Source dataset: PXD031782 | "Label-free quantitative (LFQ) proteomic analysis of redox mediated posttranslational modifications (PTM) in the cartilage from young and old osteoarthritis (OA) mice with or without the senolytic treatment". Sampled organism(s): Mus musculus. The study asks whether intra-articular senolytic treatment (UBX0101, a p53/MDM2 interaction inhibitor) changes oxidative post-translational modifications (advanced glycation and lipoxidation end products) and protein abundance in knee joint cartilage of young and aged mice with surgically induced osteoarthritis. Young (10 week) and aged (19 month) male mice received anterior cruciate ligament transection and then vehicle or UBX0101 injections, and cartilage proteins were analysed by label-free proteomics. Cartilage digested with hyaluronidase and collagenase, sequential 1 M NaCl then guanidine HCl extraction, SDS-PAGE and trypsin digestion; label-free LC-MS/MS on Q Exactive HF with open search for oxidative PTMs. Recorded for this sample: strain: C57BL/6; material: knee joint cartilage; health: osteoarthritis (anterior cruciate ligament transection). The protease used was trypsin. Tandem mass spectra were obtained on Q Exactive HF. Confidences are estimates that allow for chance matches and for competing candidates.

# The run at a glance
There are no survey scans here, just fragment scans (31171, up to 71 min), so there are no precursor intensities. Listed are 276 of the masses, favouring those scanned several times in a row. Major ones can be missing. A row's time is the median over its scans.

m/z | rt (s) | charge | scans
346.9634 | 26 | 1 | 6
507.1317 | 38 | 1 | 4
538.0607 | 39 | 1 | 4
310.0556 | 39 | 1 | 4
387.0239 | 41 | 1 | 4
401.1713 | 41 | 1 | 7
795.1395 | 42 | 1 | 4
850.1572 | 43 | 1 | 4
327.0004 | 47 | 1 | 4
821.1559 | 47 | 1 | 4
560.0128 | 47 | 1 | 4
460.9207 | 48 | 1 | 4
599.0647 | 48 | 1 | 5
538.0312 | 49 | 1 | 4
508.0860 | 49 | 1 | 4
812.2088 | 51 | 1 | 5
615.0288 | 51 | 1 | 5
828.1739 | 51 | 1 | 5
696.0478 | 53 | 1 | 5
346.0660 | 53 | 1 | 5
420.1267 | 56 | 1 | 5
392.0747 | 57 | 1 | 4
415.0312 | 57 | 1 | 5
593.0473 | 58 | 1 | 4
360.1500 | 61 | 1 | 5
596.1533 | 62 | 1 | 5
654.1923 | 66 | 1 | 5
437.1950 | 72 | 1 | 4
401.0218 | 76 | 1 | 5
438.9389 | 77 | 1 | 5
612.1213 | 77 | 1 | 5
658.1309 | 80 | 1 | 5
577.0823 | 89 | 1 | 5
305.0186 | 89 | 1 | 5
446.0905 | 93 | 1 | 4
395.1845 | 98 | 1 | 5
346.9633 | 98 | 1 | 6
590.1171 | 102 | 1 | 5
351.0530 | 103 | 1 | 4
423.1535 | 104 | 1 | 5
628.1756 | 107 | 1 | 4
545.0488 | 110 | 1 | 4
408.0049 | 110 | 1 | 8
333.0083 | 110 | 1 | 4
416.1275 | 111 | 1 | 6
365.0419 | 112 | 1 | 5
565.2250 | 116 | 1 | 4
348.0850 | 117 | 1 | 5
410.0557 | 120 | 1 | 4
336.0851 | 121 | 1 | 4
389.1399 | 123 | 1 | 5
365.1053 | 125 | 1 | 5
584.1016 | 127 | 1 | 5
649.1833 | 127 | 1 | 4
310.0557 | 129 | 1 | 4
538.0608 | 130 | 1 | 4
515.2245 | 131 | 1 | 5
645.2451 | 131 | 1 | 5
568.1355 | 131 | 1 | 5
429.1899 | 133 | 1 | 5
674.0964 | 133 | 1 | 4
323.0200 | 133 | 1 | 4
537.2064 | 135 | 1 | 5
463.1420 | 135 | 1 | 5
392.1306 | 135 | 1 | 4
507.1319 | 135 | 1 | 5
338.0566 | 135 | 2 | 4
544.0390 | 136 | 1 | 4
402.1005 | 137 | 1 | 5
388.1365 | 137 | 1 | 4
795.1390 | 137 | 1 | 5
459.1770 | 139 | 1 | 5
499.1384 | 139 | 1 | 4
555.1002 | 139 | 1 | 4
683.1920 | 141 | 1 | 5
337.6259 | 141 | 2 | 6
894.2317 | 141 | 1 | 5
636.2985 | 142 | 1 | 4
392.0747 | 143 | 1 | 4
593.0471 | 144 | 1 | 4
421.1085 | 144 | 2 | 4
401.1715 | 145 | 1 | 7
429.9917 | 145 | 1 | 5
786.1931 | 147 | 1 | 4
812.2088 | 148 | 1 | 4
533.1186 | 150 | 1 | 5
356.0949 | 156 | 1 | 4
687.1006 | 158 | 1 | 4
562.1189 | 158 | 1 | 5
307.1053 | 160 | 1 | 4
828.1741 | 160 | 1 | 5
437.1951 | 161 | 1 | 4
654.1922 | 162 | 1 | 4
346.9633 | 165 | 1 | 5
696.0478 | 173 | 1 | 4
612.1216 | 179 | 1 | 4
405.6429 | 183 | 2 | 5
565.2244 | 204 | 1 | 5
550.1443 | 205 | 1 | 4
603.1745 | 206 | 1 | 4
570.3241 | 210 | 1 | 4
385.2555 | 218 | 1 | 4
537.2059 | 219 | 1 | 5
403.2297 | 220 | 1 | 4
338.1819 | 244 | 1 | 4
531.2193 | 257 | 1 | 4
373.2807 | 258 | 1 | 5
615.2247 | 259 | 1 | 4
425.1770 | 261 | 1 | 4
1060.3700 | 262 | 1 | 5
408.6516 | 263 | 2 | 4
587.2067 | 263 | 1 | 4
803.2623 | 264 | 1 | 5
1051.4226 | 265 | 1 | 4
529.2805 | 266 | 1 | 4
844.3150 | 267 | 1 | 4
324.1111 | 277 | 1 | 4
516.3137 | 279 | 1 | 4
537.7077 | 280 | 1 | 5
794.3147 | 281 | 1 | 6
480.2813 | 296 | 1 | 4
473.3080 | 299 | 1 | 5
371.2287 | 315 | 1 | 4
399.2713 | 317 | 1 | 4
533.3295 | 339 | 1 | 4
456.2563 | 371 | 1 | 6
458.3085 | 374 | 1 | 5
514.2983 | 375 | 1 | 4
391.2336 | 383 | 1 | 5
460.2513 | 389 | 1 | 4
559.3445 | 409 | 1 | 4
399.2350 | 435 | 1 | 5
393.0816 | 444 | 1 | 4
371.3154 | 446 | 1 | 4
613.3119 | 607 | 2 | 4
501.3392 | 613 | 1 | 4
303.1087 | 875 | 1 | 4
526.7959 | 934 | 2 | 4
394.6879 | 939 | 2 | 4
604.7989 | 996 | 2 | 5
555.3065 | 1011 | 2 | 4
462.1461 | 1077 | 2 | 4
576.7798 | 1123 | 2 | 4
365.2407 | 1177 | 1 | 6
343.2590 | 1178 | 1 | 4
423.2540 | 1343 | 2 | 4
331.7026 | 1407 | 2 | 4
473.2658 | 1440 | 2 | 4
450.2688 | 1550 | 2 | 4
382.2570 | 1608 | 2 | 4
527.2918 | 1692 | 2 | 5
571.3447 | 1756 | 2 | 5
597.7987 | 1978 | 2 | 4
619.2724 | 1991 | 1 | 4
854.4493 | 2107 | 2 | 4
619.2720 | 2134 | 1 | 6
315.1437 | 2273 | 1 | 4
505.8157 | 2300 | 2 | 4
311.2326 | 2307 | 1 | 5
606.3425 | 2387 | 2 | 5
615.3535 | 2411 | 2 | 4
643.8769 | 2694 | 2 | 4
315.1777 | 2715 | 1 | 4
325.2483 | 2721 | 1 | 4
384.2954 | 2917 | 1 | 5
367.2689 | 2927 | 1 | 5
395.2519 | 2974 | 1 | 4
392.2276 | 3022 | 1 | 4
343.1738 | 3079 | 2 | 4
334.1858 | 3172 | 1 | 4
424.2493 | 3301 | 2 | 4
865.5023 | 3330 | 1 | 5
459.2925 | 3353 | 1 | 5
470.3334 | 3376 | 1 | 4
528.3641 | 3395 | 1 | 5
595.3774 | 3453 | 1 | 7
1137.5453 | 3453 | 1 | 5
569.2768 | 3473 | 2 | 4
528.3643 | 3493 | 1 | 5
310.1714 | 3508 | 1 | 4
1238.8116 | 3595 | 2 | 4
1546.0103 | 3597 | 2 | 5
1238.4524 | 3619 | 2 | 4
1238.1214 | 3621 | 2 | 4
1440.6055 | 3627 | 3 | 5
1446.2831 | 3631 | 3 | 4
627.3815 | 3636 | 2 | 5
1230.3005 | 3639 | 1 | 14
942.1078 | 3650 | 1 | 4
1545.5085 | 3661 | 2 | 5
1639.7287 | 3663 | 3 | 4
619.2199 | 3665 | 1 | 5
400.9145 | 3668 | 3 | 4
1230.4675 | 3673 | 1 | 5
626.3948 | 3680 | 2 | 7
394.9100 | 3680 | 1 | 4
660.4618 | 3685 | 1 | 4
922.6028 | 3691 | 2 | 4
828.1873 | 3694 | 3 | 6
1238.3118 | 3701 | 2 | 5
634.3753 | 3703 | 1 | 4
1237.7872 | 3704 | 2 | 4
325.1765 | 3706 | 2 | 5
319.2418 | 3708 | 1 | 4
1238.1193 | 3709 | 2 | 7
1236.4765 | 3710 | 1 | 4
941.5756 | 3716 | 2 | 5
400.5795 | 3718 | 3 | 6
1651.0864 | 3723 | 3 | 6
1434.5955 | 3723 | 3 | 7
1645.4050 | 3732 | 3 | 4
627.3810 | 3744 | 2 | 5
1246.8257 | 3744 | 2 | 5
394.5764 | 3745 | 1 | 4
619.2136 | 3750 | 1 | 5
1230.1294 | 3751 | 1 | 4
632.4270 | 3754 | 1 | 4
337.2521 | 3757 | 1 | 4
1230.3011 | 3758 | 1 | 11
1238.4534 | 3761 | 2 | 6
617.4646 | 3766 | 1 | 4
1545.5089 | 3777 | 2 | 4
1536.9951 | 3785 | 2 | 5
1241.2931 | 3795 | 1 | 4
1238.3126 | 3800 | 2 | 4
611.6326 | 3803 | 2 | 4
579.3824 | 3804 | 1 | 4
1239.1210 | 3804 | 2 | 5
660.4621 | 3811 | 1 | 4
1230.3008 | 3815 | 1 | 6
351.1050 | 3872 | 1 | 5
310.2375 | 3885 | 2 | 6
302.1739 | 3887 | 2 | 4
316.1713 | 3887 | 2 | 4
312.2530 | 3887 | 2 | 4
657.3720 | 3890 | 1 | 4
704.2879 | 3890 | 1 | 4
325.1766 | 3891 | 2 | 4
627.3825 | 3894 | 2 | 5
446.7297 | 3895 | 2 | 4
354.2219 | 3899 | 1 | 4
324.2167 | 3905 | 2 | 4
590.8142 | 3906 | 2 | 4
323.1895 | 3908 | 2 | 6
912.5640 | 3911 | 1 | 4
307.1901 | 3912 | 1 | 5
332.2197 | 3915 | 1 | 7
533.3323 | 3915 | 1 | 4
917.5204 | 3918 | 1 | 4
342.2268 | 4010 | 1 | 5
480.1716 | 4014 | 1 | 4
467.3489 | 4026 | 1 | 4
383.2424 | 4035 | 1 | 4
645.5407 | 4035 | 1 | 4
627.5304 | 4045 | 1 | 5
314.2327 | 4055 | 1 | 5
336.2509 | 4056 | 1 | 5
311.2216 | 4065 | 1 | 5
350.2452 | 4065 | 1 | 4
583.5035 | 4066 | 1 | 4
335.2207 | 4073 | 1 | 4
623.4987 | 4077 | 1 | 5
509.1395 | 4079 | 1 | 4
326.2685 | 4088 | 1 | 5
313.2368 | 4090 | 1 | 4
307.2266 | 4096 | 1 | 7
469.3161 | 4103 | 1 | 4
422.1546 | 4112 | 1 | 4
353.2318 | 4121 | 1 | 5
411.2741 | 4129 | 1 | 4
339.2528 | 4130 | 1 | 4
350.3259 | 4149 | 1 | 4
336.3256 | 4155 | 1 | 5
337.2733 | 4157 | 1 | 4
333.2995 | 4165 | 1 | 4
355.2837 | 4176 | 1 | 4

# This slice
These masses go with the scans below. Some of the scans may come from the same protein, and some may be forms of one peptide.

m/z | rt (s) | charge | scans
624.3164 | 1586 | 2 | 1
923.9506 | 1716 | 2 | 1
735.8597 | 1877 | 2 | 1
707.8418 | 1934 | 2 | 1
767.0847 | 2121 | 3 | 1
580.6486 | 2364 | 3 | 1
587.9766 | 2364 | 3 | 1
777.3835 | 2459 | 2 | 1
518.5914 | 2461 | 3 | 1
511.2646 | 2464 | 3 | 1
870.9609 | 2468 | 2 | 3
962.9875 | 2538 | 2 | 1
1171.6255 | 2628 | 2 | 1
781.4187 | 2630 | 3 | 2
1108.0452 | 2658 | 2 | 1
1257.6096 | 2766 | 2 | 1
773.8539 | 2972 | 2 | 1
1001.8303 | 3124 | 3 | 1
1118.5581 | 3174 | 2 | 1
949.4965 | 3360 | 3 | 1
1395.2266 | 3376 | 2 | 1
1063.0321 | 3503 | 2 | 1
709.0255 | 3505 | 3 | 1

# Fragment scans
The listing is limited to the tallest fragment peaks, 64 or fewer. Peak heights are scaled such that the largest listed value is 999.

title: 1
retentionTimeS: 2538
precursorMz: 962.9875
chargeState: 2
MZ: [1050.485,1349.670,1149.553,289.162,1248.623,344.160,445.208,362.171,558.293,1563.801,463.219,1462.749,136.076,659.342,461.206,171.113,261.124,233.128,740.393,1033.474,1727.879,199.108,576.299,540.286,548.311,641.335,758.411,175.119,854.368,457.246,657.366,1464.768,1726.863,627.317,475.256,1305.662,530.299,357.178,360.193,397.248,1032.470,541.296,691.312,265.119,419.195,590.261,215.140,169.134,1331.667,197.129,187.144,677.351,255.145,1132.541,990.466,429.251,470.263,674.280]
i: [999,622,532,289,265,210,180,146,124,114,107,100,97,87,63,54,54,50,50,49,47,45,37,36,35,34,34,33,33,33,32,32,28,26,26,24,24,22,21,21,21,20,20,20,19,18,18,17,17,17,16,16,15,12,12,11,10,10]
Best candidate: TPYTITVVPVYTEGDGGR, probability 0.99
From: Collagen alpha-1(XII) chain (Col12a1, Q60847)
Ions assigned: 136.076 (imm Y); 169.134 (VP-CO internal); 171.113 (a2); 175.119 (y1); 187.144 (TI-CO internal); 197.129 (VP internal); 199.108 (b2); 215.140 (TI internal); 233.128 (PY-CO internal); 261.124 (PY internal); 265.119 (YT internal); 289.162 (y3); 344.160 (b3-H2O); 360.193 (PVY internal); 362.171 (b3); 397.248 (TVVP internal); 445.208 (b4-H2O); 461.206 (y5); 463.219 (b4); 475.256 (PYTI internal); 548.311 (a5); 558.293 (b5-H2O); 576.299 (b5); 659.342 (b6-H2O); 674.280 (y7-NH3); 677.351 (b6); 758.411 (b7-H2O); 854.368 (y8); 1032.470 (y10-H2O); 1050.485 (y10); 1149.553 (y11); 1248.623 (y12); 1331.667 (y13-H2O); 1349.670 (y13); 1462.749 (y14); 1464.768 (b13); 1563.801 (y15); 1726.863 (y16); 1727.879 (y16 isotope)

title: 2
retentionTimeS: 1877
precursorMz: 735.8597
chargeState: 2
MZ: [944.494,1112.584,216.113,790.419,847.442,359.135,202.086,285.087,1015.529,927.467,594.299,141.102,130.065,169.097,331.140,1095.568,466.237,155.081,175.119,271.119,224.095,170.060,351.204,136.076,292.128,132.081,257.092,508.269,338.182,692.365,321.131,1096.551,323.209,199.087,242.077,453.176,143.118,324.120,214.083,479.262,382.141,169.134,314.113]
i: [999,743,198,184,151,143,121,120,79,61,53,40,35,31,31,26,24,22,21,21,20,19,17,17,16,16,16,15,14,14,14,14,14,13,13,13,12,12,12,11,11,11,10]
Best candidate: [Carbamidomethyl]-WDPAPGPVQQYR, probability 0.70
From: Collagen alpha-1(XII) chain (Col12a1, Q60847), if the peptide is right
Ions assigned: 136.076 (imm Y); 141.102 (PA-CO internal); 155.081 (PG internal); 169.097 (PA internal); 175.119 (y1); 216.113 (a1); 292.128 (QY internal); 331.140 (a2); 338.182 (y2); 351.204 (PGPV internal); 359.135 (b2); 466.237 (y3); 479.262 (PGPVQ internal); 508.269 (y9^2); 594.299 (y4); 790.419 (y6); 847.442 (y7); 927.467 (y8-NH3); 944.494 (y8); 1015.529 (y9); 1112.584 (y10)

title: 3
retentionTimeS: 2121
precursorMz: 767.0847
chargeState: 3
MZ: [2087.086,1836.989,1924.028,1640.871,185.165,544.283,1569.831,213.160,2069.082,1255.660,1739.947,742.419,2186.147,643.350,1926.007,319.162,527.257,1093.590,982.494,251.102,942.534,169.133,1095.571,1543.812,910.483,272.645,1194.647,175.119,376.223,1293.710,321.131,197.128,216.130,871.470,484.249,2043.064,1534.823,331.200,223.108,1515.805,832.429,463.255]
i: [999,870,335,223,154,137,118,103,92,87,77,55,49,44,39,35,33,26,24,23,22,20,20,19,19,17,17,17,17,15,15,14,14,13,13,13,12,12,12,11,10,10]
Best candidate: IVYSPVAGTRPSESIVVPGNTR, probability 0.99
From: Collagen alpha-1(XII) chain (Col12a1, Q60847)
Ions assigned: 169.133 (PV-CO internal); 175.119 (y1); 185.165 (a2); 197.128 (PV internal); 213.160 (b2); 223.108 (YS-CO internal); 251.102 (YS internal); 272.645 (y5^2); 376.223 (b3); 463.255 (b4); 527.257 (y5-NH3); 544.283 (y5); 643.350 (y6); 742.419 (y7); 910.483 (y18-NH3^2); 942.534 (y9); 1093.590 (y21^2); 1255.660 (y12); 1569.831 (y15); 1640.871 (y16); 1739.947 (y17); 1836.989 (y18); 1924.028 (y19); 2069.082 (y20-H2O); 2087.086 (y20); 2186.147 (y21)

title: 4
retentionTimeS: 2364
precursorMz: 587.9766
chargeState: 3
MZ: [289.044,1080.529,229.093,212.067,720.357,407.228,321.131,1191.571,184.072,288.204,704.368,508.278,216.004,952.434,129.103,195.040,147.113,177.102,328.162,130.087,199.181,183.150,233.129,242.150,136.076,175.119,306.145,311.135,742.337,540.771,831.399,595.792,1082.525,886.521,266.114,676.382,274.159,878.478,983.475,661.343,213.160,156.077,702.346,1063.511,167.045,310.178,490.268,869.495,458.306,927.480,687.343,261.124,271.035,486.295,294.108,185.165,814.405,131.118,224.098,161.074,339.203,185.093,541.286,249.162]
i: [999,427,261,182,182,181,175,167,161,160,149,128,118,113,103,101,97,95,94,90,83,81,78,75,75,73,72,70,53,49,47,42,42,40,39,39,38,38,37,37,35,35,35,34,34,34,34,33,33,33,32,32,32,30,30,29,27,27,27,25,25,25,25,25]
Best candidate: NNVILQPLQPDTPYK with a sodium ion in place of a proton (+21.982 Da) (unlocalised), probability 0.90
From: Collagen alpha-1(XII) chain (Col12a1, Q60847)
Ions assigned: 129.103 (y1-H2O); 130.087 (y1-NH3); 136.076 (imm Y); 147.113 (y1); 212.067 (b2-NH3); 229.093 (b2); 310.178 (y2); 311.135 (b3-NH3); 328.162 (b3); 339.203 (LQP internal); 407.228 (y3); 490.268 (y4-H2O); 508.278 (y4); 540.771 (y9^2); 595.792 (y10-H2O^2); 661.343 (y11^2); 742.337 (y6); 983.475 (y8); 1063.511 (y9-NH3); 1080.529 (y9); 1191.571 (y10-NH3)

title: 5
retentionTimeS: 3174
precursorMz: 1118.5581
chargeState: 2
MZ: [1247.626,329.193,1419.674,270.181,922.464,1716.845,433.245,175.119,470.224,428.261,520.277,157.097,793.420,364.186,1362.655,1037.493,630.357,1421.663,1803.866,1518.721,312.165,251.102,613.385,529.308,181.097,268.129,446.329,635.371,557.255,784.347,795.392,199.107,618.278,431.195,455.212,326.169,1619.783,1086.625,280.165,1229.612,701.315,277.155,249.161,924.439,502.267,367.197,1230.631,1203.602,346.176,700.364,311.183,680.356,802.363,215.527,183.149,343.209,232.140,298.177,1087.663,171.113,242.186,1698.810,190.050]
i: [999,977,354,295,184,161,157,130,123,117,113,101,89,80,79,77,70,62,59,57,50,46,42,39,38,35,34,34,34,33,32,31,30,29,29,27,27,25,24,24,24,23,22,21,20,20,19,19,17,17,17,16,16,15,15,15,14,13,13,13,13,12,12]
Best candidate: [Carbamyl]-IIYSPTVGDPIDEYTTVPGR, probability 0.90
From: Collagen alpha-1(XII) chain (Col12a1, Q60847)
Ions assigned: 157.097 (b1); 171.113 (PT-CO internal); 175.119 (y1); 181.097 (PT-H2O internal); 199.107 (PT internal); 232.140 (y2); 242.186 (a2); 249.161 (IY-CO internal); 251.102 (YS internal); 270.181 (b2); 277.155 (IY internal); 280.165 (PTV-H2O internal); 298.177 (PTV internal); 311.183 (y3-H2O); 312.165 (y3-NH3); 326.169 (DPI internal); 329.193 (y3); 346.176 (IYS-H2O internal); 364.186 (IYS internal); 428.261 (y4); 433.245 (b3); 455.212 (PIDE internal); 470.224 (PTVGD internal); 502.267 (b4-H2O); 520.277 (b4); 529.308 (y5); 618.278 (PIDEY internal); 630.357 (y6); 700.364 (b6-H2O); 793.420 (y7); 922.464 (y8); 1037.493 (y9); 1229.612 (y11-H2O); 1247.626 (y11); 1362.655 (y12); 1419.674 (y13); 1619.783 (y15); 1716.845 (y16); 1803.866 (y17)

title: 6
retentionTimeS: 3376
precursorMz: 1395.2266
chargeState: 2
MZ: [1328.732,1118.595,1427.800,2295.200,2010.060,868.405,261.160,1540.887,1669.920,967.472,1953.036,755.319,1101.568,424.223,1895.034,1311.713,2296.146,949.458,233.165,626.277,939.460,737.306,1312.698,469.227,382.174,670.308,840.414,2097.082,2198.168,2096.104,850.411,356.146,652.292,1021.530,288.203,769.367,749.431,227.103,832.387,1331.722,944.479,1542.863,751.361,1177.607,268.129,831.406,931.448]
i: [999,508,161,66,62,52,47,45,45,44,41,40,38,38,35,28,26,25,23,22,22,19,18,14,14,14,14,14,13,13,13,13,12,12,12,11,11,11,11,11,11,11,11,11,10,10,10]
Best candidate: LFYAPTSGGPEELVPIPGNTNYAILR, probability 0.99
From: Collagen alpha-1(XII) chain (Col12a1, Q60847)
Ions assigned: 227.103 (PE internal); 233.165 (a2); 261.160 (b2); 288.203 (y2); 356.146 (PEE internal); 382.174 (FYA internal); 424.223 (b3); 469.227 (PEEL internal); 749.431 (y6); 1101.568 (y10-NH3); 1118.595 (y10); 1311.713 (y12-NH3); 1328.732 (y12); 1427.800 (y13); 1540.887 (y14); 1669.920 (y15); 1953.036 (y18); 2010.060 (y19); 2097.082 (y20); 2295.200 (y22)

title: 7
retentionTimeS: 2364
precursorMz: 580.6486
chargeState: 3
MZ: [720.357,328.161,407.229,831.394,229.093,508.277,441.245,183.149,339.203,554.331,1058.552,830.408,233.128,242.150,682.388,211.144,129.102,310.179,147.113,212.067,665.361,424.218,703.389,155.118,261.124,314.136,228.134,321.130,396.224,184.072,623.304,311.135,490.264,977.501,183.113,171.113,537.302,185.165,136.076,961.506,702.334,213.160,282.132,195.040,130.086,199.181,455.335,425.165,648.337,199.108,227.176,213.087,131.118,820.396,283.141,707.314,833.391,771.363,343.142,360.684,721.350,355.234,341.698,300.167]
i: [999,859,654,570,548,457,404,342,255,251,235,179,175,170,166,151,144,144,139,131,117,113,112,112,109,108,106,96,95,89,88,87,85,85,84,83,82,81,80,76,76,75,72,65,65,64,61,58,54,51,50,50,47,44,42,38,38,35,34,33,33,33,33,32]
Relative to scan 4, this peptide measures about 21.98 Da lighter. Shared peaks include scan 4's b2, b3, y1, y2, y3 and y4. Shifted by that mass: that scan's y6 to 720.357, y8 to 961.506, y9 to 1058.552.
Best candidate: NNVILQPLQPDTPYK, probability 0.99
From: Collagen alpha-1(XII) chain (Col12a1, Q60847)
Ions assigned: 129.102 (y1-H2O); 130.086 (y1-NH3); 136.076 (imm Y); 147.113 (y1); 171.113 (TP-CO internal); 183.149 (PL-CO internal); 185.165 (VI-CO internal); 199.108 (TP internal); 199.181 (IL-CO internal); 211.144 (PL internal); 212.067 (b2-NH3); 213.087 (PD internal); 213.160 (VI internal); 227.176 (IL internal); 229.093 (b2); 233.128 (PY-CO internal); 242.150 (LQ internal); 261.124 (PY internal); 300.167 (a3); 310.179 (y2); 311.135 (b3-NH3); 314.136 (PDT internal); 328.161 (b3); 339.203 (LQP internal); 355.234 (ILQ internal); 360.684 (y6^2); 407.229 (y3); 424.218 (b4-NH3); 441.245 (b4); 490.264 (y4-H2O); 508.277 (y4); 537.302 (b5-NH3); 554.331 (b5); 623.304 (y5); 665.361 (b6-NH3); 682.388 (b6); 720.357 (y6); 830.408 (y7-H2O); 831.394 (y7-NH3); 961.506 (y8); 1058.552 (y9)

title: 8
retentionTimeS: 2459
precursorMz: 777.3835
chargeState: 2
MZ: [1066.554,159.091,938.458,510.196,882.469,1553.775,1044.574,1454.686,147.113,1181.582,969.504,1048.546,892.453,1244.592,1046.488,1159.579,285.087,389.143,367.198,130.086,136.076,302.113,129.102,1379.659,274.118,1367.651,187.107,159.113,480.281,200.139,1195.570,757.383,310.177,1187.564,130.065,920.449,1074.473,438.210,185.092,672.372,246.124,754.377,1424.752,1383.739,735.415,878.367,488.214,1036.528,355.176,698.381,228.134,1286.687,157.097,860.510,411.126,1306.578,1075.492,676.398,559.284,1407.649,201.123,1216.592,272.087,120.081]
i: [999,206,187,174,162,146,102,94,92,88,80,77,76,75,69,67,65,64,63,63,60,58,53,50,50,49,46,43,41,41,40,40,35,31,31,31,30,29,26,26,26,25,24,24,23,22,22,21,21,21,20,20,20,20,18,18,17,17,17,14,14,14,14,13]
Best candidate: unknown

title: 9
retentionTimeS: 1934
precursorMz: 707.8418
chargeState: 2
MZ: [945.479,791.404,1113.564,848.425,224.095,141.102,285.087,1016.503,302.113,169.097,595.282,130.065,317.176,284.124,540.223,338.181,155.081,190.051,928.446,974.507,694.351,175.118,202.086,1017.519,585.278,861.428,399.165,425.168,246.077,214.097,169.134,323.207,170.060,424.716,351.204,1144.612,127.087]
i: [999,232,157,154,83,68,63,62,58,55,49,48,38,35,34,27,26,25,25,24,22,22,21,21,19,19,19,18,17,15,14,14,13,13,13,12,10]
Best candidate: WDPAPGPVQ[Deamidated]QYR, probability 0.50; or WDPAPGPVQQ[Deamidated]YR, probability 0.50
Localization is not certain.
From: Collagen alpha-1(XII) chain (Col12a1, Q60847)
Ions assigned for the first candidate: 127.087 (PG-CO internal); 141.102 (PA-CO internal); 155.081 (PG internal); 169.097 (PA internal); 175.118 (y1); 284.124 (DPA internal); 302.113 (b2); 338.181 (y2); 351.204 (PGPV internal); 399.165 (b3); 424.716 (y7^2); 595.282 (y4); 694.351 (y5); 791.404 (y6); 848.425 (y7); 928.446 (y8-NH3); 945.479 (y8); 1113.564 (y10)

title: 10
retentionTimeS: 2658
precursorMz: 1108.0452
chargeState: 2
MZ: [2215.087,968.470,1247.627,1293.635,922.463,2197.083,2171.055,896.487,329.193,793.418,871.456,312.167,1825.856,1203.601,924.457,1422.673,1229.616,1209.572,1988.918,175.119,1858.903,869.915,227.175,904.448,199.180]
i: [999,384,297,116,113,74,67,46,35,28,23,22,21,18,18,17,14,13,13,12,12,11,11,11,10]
Best candidate: IIYSPTVGDPIDEYTTVPGR plus a sodium ion in place of a proton (+21.982 Da), site not determined, probability 0.40
From: Collagen alpha-1(XII) chain (Col12a1, Q60847), if the peptide is right
Ions assigned: 175.119 (y1); 199.180 (a2); 227.175 (b2); 312.167 (y3-NH3); 329.193 (y3); 793.418 (y7); 869.915 (y16^2); 904.448 (y8-H2O); 922.463 (y8); 968.470 (b9); 1229.616 (y11-H2O); 1247.627 (y11); 1293.635 (b12); 1422.673 (b13); 1825.856 (y17); 1988.918 (y18); 2215.087 (parent)

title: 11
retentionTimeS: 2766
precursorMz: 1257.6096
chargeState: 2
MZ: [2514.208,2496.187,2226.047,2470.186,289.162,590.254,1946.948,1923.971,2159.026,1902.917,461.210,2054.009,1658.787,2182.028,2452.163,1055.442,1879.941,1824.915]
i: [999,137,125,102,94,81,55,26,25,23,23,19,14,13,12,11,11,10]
Best candidate: NLQPDTPYTITVVPVYTEGDGGR with a sodium ion in place of a proton (+21.982 Da) (unlocalised), probability 0.40
From: Collagen alpha-1(XII) chain (Col12a1, Q60847), if the peptide is right
Ions assigned: 289.162 (y3); 461.210 (y5); 590.254 (b5); 2054.009 (b18); 2159.026 (y20); 2226.047 (b20); 2514.208 (parent)

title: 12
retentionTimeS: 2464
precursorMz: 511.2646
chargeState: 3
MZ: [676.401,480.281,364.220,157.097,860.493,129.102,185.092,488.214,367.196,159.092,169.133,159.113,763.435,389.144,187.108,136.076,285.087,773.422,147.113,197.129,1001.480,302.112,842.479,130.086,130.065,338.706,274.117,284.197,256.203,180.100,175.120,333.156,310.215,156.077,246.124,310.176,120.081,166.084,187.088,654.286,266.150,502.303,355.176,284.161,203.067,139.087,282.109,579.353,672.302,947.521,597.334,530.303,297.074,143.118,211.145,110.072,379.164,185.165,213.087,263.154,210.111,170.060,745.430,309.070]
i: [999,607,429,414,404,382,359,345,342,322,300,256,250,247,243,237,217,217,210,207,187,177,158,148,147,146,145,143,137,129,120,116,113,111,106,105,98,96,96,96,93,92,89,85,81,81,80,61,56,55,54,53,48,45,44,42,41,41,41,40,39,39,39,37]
Best candidate: VSWDPSPSPVLGYK, probability 0.99
From: Collagen alpha-1(XII) chain (Col12a1, Q60847)
Ions assigned: 129.102 (y1-H2O); 130.086 (y1-NH3); 136.076 (imm Y); 147.113 (y1); 157.097 (PS-CO internal); 159.092 (imm W); 159.113 (a2); 169.133 (PV-CO internal); 185.092 (PS internal); 187.108 (b2); 197.129 (PV internal); 213.087 (DP internal); 246.124 (SW-CO internal); 266.150 (SPV-H2O internal); 274.117 (SW internal); 284.161 (SPV internal); 302.112 (WD internal); 310.176 (y2); 310.215 (PVL internal); 338.706 (y6^2); 355.176 (b3-H2O); 367.196 (y3); 389.144 (SWD internal); 480.281 (y4); 488.214 (b4); 579.353 (y5); 654.286 (b6-H2O); 672.302 (b6); 676.401 (y6); 745.430 (y7-H2O); 763.435 (y7); 842.479 (y8-H2O); 860.493 (y8); 947.521 (y9)

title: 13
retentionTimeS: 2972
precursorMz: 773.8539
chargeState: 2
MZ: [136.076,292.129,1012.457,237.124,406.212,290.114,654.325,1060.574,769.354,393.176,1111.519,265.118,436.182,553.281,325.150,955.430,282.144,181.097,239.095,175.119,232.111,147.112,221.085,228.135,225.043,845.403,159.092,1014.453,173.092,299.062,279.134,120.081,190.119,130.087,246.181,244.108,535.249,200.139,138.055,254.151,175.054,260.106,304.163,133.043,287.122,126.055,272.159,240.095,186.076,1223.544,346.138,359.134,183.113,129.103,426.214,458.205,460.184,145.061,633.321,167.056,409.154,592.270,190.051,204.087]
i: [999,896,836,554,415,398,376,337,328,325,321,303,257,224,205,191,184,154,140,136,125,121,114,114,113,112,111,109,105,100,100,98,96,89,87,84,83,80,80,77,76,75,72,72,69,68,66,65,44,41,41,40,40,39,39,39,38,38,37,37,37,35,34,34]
Best candidate: [Carbamyl]-TYQVGWDTFC[Carbamidomethyl]VK, probability 0.90
From: Collagen alpha-1(XII) chain (Col12a1, Q60847)
Ions assigned: 120.081 (imm F); 129.103 (y1-H2O); 130.087 (y1-NH3); 133.043 (imm C(cam)); 136.076 (imm Y); 145.061 (b1); 147.112 (y1); 159.092 (imm W); 200.139 (QV-CO internal); 228.135 (QV internal); 232.111 (C[Carbamidomethyl]V-CO internal); 244.108 (GW internal); 246.181 (y2); 260.106 (C[Carbamidomethyl]V internal); 290.114 (b2-H2O); 292.129 (YQ internal); 359.134 (GWD internal); 406.212 (y3); 409.154 (TFC[Carbamidomethyl] internal); 436.182 (b3); 458.205 (VGWD internal); 460.184 (GWDT internal); 535.249 (b4); 553.281 (y4); 592.270 (b5); 654.325 (y5); 769.354 (y6); 955.430 (y7); 1012.457 (y8); 1111.519 (y9)

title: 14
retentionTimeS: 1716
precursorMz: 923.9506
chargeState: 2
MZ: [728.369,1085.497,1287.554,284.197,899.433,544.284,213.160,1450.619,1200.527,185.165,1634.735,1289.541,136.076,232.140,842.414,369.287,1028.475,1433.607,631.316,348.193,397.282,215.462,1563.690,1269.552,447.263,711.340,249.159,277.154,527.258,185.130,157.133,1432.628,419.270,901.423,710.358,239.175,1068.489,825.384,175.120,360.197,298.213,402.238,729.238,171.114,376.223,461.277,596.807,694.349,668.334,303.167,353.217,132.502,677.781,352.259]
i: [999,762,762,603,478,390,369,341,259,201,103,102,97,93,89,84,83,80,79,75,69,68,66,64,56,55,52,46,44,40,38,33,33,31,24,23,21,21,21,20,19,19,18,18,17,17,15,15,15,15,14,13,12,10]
Best candidate: IVALYSDGEGNPSPSQGR, probability 0.99
From: Collagen alpha-1(XII) chain (Col12a1, Q60847)
Ions assigned: 136.076 (imm Y); 157.133 (AL-CO internal); 171.114 (VA internal); 175.120 (y1); 185.130 (AL internal); 185.165 (a2); 213.160 (b2); 232.140 (y2); 249.159 (LY-CO internal); 277.154 (LY internal); 284.197 (b3); 348.193 (ALY internal); 360.197 (y3); 369.287 (a4); 397.282 (b4); 447.263 (VALY internal); 527.258 (y5-NH3); 544.284 (y5); 631.316 (y6); 710.358 (y7-H2O); 711.340 (y7-NH3); 728.369 (y7); 825.384 (y8-NH3); 842.414 (y8); 899.433 (y9); 1028.475 (y10); 1085.497 (y11); 1200.527 (y12); 1269.552 (y13-H2O); 1287.554 (y13); 1450.619 (y14); 1563.690 (y15); 1634.735 (y16)

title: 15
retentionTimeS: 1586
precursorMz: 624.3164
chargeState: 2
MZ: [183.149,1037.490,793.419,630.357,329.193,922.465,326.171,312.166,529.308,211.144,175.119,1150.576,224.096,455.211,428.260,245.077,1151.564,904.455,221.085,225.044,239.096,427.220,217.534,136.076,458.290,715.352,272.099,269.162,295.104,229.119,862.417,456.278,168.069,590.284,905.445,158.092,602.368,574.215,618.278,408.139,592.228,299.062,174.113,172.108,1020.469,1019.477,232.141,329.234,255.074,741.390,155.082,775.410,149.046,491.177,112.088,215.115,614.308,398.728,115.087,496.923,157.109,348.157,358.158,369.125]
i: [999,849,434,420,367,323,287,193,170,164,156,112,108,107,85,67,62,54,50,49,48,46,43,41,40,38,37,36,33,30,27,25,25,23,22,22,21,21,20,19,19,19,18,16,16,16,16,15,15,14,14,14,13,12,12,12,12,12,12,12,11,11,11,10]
Compared with scan 5, the neutral mass is about 988.48 Da lighter. Shared peaks include that scan's y2, y3, y4, y5, y6, y7, y8 and y9.
Best candidate: PIDEYTTVPGR, probability 0.99
From: Collagen alpha-1(XII) chain (Col12a1, Q60847)
Ions assigned: 112.088 (imm R-NH3); 136.076 (imm Y); 155.082 (PG internal); 157.109 (y1-H2O); 158.092 (y1-NH3); 175.119 (y1); 183.149 (a2); 211.144 (b2); 215.115 (y2-NH3); 229.119 (ID internal); 232.141 (y2); 245.077 (DE internal); 312.166 (y3-NH3); 326.171 (b3); 329.193 (y3); 358.158 (IDE internal); 408.139 (DEY internal); 427.220 (a4); 428.260 (y4); 455.211 (b4); 529.308 (y5); 590.284 (a5); 618.278 (b5); 630.357 (y6); 775.410 (y7-H2O); 793.419 (y7); 904.455 (y8-H2O); 905.445 (y8-NH3); 922.465 (y8); 1019.477 (y9-H2O); 1020.469 (y9-NH3); 1037.490 (y9); 1150.576 (y10)

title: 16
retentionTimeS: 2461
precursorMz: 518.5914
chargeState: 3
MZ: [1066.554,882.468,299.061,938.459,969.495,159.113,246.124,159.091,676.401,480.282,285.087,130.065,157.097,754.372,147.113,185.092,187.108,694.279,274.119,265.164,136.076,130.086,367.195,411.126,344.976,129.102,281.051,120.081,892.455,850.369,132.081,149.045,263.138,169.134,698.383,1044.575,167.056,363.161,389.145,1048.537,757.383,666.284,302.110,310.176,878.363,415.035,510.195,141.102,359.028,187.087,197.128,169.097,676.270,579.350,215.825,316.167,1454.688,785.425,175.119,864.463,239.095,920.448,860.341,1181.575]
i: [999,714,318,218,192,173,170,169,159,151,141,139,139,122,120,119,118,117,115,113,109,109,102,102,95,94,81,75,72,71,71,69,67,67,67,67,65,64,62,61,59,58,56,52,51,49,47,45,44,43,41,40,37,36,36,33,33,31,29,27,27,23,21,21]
Compared with scan 12, the neutral mass is about 21.98 Da heavier. The peaks in common include that scan's b2, y1, y2, y3, y4, y5 and y6. Moved by the same mass: that scan's b4 to 510.195, b6 to 694.279.
Best candidate: VSWDPSPSPVLGYK, carrying a sodium ion in place of a proton (+21.982 Da) at an undetermined site, probability 0.90
From: Collagen alpha-1(XII) chain (Col12a1, Q60847)
Ions assigned: 129.102 (y1-H2O); 130.086 (y1-NH3); 136.076 (imm Y); 147.113 (y1); 159.091 (imm W); 159.113 (a2); 169.097 (b2-H2O); 187.108 (b2); 310.176 (y2); 367.195 (y3); 411.126 (SWD[Cation:Na] internal); 480.282 (y4); 510.195 (b4); 579.350 (y5); 666.284 (a6); 676.270 (b6-H2O); 676.401 (y6); 694.279 (b6); 850.369 (a8); 878.363 (b8); 1044.575 (y10); 1181.575 (y11); 1454.688 (y13)

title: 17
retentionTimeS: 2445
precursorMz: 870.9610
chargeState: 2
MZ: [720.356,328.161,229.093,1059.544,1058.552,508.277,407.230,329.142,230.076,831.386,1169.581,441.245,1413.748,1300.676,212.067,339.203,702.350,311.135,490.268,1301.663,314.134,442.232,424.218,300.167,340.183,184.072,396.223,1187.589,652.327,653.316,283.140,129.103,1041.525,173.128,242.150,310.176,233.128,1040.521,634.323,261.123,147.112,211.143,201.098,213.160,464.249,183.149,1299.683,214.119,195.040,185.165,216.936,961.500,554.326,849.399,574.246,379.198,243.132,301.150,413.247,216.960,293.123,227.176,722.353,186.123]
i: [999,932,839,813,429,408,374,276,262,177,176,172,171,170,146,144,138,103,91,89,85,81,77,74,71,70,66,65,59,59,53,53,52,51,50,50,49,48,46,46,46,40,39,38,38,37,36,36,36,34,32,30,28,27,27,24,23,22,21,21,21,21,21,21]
Against scan 7, the neutral mass is about 0.98 Da heavier. The peaks in common include scan 7's b5, y1, y2, y3, y4, y6, y8 and y9.
Best candidate: NNVILQ[Deamidated]PLQPDTPYK, probability 0.90; or NNVILQPLQ[Deamidated]PDTPYK, probability 0.05
Localization is not certain.
From: Collagen alpha-1(XII) chain (Col12a1, Q60847)
Ions assigned for the first candidate: 129.103 (y1-H2O); 147.112 (y1); 183.149 (PL-CO internal); 185.165 (VI-CO internal); 186.123 (NV-CO internal); 201.098 (a2); 211.143 (PL internal); 212.067 (b2-NH3); 213.160 (VI internal); 214.119 (NV internal); 227.176 (IL internal); 229.093 (b2); 233.128 (PY-CO internal); 242.150 (LQ internal); 243.132 (LQ[Deamidated] internal); 261.123 (PY internal); 300.167 (a3); 310.176 (y2); 311.135 (b3-NH3); 314.134 (PDT internal); 328.161 (b3); 339.203 (PLQ internal); 407.230 (y3); 413.247 (a4); 424.218 (b4-NH3); 441.245 (b4); 490.268 (y4-H2O); 508.277 (y4); 554.326 (b5); 652.327 (PLQPDT internal); 702.350 (y6-H2O); 720.356 (y6); 831.386 (y7-NH3); 961.500 (y8); 1041.525 (y9-NH3); 1058.552 (y9); 1169.581 (y10-H2O); 1187.589 (y10); 1300.676 (y11)

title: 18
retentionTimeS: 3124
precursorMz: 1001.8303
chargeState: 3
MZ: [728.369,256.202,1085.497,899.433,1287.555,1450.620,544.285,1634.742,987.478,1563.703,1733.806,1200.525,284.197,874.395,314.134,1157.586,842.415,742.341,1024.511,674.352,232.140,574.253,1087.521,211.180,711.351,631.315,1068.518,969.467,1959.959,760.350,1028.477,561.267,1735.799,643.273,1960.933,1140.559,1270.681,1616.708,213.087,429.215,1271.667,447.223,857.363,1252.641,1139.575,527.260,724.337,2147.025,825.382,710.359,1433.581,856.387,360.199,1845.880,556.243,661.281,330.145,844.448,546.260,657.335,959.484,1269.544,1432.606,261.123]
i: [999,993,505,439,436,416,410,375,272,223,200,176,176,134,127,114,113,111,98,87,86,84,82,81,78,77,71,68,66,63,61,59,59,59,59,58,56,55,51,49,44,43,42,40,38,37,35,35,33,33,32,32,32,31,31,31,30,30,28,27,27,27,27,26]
Best candidate: [Carbamidomethyl]-LIPDTPYSVNIVALYSDGEGNPSPSQGR, probability 0.45
From: Collagen alpha-1(XII) chain (Col12a1, Q60847), if the peptide is right
Ions assigned: 213.087 (PD internal); 232.140 (y2); 256.202 (a2); 261.123 (PY internal); 284.197 (b2); 314.134 (PDT internal); 360.199 (y3); 447.223 (PYSV internal); 527.260 (y5-NH3); 544.285 (y5); 561.267 (PYSVN internal); 574.253 (PDTPY internal); 631.315 (y6); 661.281 (PDTPYS internal); 674.352 (PYSVNI internal); 710.359 (y7-H2O); 728.369 (y7); 825.382 (y8-NH3); 842.415 (y8); 899.433 (y9); 1028.477 (y10); 1085.497 (y11); 1139.575 (b10-H2O); 1140.559 (b10-NH3); 1157.586 (b10); 1200.525 (y12); 1269.544 (y13-H2O); 1287.555 (y13); 1432.606 (y14-H2O); 1433.581 (y14-NH3); 1450.620 (y14); 1563.703 (y15); 1634.742 (y16); 1733.806 (y17); 1960.933 (y19); 2147.025 (y21)

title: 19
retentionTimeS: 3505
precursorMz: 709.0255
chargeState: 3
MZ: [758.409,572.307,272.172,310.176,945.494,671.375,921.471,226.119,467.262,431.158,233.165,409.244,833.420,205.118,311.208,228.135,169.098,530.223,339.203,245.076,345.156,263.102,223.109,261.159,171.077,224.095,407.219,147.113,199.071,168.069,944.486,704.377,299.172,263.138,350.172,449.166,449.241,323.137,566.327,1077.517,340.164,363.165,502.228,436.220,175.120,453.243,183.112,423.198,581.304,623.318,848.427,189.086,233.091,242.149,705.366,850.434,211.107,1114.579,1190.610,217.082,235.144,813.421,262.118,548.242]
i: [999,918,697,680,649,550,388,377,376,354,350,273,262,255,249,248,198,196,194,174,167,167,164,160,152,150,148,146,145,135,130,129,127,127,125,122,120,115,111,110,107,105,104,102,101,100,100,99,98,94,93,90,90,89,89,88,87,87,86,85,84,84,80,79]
Best candidate: FIFNTVGAFDEVNPAGIQVS, probability 0.85
From: Collagen alpha-1(XII) chain (Col12a1, Q60847)
Ions assigned: 205.118 (y2); 233.165 (a2); 261.159 (b2); 623.318 (b5); 671.375 (y7); 704.377 (b6-H2O); 705.366 (b6-NH3); 833.420 (b8-NH3); 850.434 (b8)

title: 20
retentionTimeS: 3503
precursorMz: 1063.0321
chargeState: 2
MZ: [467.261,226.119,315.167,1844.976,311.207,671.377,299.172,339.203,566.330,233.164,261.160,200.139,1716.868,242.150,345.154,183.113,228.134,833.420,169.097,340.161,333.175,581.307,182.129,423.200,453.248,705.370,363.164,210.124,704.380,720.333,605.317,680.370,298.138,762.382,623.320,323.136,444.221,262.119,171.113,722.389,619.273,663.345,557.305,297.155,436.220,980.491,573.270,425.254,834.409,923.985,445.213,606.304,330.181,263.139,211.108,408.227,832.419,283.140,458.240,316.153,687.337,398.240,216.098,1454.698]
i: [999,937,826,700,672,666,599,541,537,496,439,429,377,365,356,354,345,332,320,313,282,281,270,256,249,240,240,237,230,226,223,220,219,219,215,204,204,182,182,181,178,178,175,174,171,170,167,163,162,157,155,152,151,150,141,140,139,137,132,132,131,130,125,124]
The same neutral mass as scan 19, in a different charge state and at about the same time. Recurring here: that scan's b2, b5 and y7.
Best candidate: FIFNTVGAFDEVNPAGIQVS, probability 0.90
From: Collagen alpha-1(XII) chain (Col12a1, Q60847)
Ions assigned: 226.119 (PAG internal); 228.134 (VGA internal); 233.164 (a2); 242.150 (AGI internal); 261.160 (b2); 283.140 (NPA internal); 299.172 (GIQ internal); 315.167 (y3-H2O); 316.153 (y3-NH3); 333.175 (y3); 339.203 (PAGI internal); 340.161 (NPAG internal); 345.154 (FNT-H2O internal); 363.164 (FNT internal); 398.240 (GIQV internal); 408.227 (b3); 467.261 (PAGIQ internal); 566.330 (PAGIQV internal); 605.317 (b5-H2O); 606.304 (b5-NH3); 623.320 (b5); 671.377 (y7); 704.380 (b6-H2O); 705.370 (b6-NH3); 722.389 (b6); 762.382 (b7-NH3); 833.420 (b8-NH3); 980.491 (b9-NH3); 1454.698 (b13)

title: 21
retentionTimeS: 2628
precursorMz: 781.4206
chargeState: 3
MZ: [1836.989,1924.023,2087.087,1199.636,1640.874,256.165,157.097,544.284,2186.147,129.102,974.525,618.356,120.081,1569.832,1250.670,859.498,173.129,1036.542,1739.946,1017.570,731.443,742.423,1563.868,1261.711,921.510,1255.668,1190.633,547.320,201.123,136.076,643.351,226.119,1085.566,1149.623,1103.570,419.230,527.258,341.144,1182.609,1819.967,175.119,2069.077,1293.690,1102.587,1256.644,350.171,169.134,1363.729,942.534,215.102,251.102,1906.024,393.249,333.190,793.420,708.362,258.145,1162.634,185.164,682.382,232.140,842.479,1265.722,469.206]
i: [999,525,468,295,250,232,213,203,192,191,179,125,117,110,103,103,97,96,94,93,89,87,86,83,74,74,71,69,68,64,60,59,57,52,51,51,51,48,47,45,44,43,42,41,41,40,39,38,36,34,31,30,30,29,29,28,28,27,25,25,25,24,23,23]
Compared with scan 3, this peptide measures about 43.01 Da heavier. The peaks in common include that scan's y12, y15, y16, y17, y18, y19, y20 and y21. Shifted by that mass: scan 3's b2 to 256.165, b3 to 419.230.
Best candidate: [Carbamyl]-IVYSPVAGTRPSESIVVPGNTR, probability 0.85
From: Collagen alpha-1(XII) chain (Col12a1, Q60847)
Ions assigned: 129.102 (a1); 136.076 (imm Y); 157.097 (b1); 173.129 (SI-CO internal); 175.119 (y1); 201.123 (SI internal); 251.102 (YS internal); 256.165 (b2); 350.171 (VYS internal); 419.230 (b3); 527.258 (y5-NH3); 544.284 (y5); 643.351 (y6); 742.423 (y7); 942.534 (y9); 1255.668 (y12); 1569.832 (y15); 1640.874 (y16); 1739.946 (y17); 1819.967 (y18-NH3); 1836.989 (y18); 1906.024 (y19-H2O); 1924.023 (y19); 2069.077 (y20-H2O); 2087.087 (y20); 2186.147 (y21)

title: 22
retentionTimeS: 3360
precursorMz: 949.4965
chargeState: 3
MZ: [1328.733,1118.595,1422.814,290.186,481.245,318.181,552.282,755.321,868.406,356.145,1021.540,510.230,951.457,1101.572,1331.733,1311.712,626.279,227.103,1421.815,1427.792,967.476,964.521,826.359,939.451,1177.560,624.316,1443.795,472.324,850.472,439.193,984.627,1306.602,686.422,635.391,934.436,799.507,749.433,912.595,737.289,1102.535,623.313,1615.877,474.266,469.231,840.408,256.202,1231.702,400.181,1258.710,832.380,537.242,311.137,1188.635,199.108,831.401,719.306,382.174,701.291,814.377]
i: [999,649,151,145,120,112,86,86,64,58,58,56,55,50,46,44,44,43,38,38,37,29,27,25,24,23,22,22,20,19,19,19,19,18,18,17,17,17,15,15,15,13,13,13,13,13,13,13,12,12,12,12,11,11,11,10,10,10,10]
Compared with scan 6, this peptide measures about 57.03 Da heavier. Recurring here: scan 6's y6, y10, y12 and y13. Moved by the same mass: that scan's b2 to 318.181, b3 to 481.245.
Best candidate: [Carbamidomethyl]-LFYAPTSGGPEELVPIPGNTNYAILR, probability 0.70
From: Collagen alpha-1(XII) chain (Col12a1, Q60847), if the peptide is right
Ions assigned: 199.108 (PT internal); 227.103 (PE internal); 290.186 (a2); 311.137 (FY internal); 318.181 (b2); 356.145 (PEE internal); 382.174 (FYA internal); 400.181 (PTSGG internal); 469.231 (PEEL internal); 472.324 (y4); 481.245 (b3); 552.282 (b4); 635.391 (y5); 749.433 (y6); 850.472 (y7); 951.457 (b9); 964.521 (y8); 1021.540 (y9); 1101.572 (y10-NH3); 1118.595 (y10); 1177.560 (b11); 1306.602 (b12); 1311.712 (y12-NH3); 1328.733 (y12); 1427.792 (y13)

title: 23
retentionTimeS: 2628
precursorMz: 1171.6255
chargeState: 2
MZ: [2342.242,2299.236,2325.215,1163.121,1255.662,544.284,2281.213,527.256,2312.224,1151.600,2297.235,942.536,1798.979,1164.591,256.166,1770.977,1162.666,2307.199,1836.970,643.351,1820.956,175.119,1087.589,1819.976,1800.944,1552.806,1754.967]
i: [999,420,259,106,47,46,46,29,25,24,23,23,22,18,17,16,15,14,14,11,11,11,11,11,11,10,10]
Best candidate: [Carbamyl]-IVYSPVAGTRPSESIVVPGNTR, probability 0.40
From: Collagen alpha-1(XII) chain (Col12a1, Q60847), if the peptide is right
Ions assigned: 175.119 (y1); 256.166 (b2); 527.256 (y5-NH3); 544.284 (y5); 643.351 (y6); 942.536 (y9); 1087.589 (b10); 1163.121 (parent-NH3^2); 1255.662 (y12); 1552.806 (y15-NH3); 1770.977 (a17); 1798.979 (b17); 1819.976 (y18-NH3); 2342.242 (parent)

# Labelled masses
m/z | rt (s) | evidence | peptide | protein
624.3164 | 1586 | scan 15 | PIDEYTTVPGR | Col12a1
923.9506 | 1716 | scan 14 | IVALYSDGEGNPSPSQGR | Col12a1
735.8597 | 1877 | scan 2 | [Carbamidomethyl]-WDPAPGPVQQYR (uncertain) | Col12a1, if the peptide is right
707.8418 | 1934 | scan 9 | WDPAPGPVQ[Deamidated]QYR (site uncertain) | Col12a1
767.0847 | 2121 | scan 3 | IVYSPVAGTRPSESIVVPGNTR | Col12a1
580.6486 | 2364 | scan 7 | NNVILQPLQPDTPYK | Col12a1
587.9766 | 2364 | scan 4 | NNVILQPLQPDTPYK with a sodium ion in place of a proton (+21.982 Da) (unlocalised) | Col12a1
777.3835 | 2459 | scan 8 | unassigned | -
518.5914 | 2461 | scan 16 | VSWDPSPSPVLGYK with a sodium ion in place of a proton (+21.982 Da) (unlocalised) | Col12a1
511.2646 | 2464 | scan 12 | VSWDPSPSPVLGYK | Col12a1
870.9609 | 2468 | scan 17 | NNVILQ[Deamidated]PLQPDTPYK (site uncertain) | Col12a1
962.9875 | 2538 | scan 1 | TPYTITVVPVYTEGDGGR | Col12a1
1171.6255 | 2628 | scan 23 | [Carbamyl]-IVYSPVAGTRPSESIVVPGNTR (only a guess) | Col12a1, if the peptide is right
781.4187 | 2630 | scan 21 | [Carbamyl]-IVYSPVAGTRPSESIVVPGNTR | Col12a1
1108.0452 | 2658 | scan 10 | IIYSPTVGDPIDEYTTVPGR and a sodium ion in place of a proton (+21.982 Da), position not fixed by the fragments (only a guess) | Col12a1, if the peptide is right
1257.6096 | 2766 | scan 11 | NLQPDTPYTITVVPVYTEGDGGR and a sodium ion in place of a proton (+21.982 Da), position not fixed by the fragments (only a guess) | Col12a1, if the peptide is right
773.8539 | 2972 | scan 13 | [Carbamyl]-TYQVGWDTFC[Carbamidomethyl]VK | Col12a1
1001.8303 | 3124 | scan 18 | [Carbamidomethyl]-LIPDTPYSVNIVALYSDGEGNPSPSQGR (only a guess) | Col12a1, if the peptide is right
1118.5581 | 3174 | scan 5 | [Carbamyl]-IIYSPTVGDPIDEYTTVPGR | Col12a1
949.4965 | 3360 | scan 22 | [Carbamidomethyl]-LFYAPTSGGPEELVPIPGNTNYAILR (uncertain) | Col12a1, if the peptide is right
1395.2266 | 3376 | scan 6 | LFYAPTSGGPEELVPIPGNTNYAILR | Col12a1
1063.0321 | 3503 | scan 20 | FIFNTVGAFDEVNPAGIQVS | Col12a1
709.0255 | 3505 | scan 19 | FIFNTVGAFDEVNPAGIQVS | Col12a1

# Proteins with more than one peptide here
- Scans 1, 3, 4, 5, 6, 7, 9, 12, 13, 14, 15, 16, 17, 19, 20 and 21: 11 peptides of Collagen alpha-1(XII) chain (Col12a1, Q60847). These scans cover residues 1878-1903, 1909-1926, 1956-1989, 2006-2023, 2059-2078, 2080-2094, 2136-2149, 2214-2225 and 2347-2366 of its 3120 residues. Scans 2, 10, 11, 18, 22 and 23 may belong here too.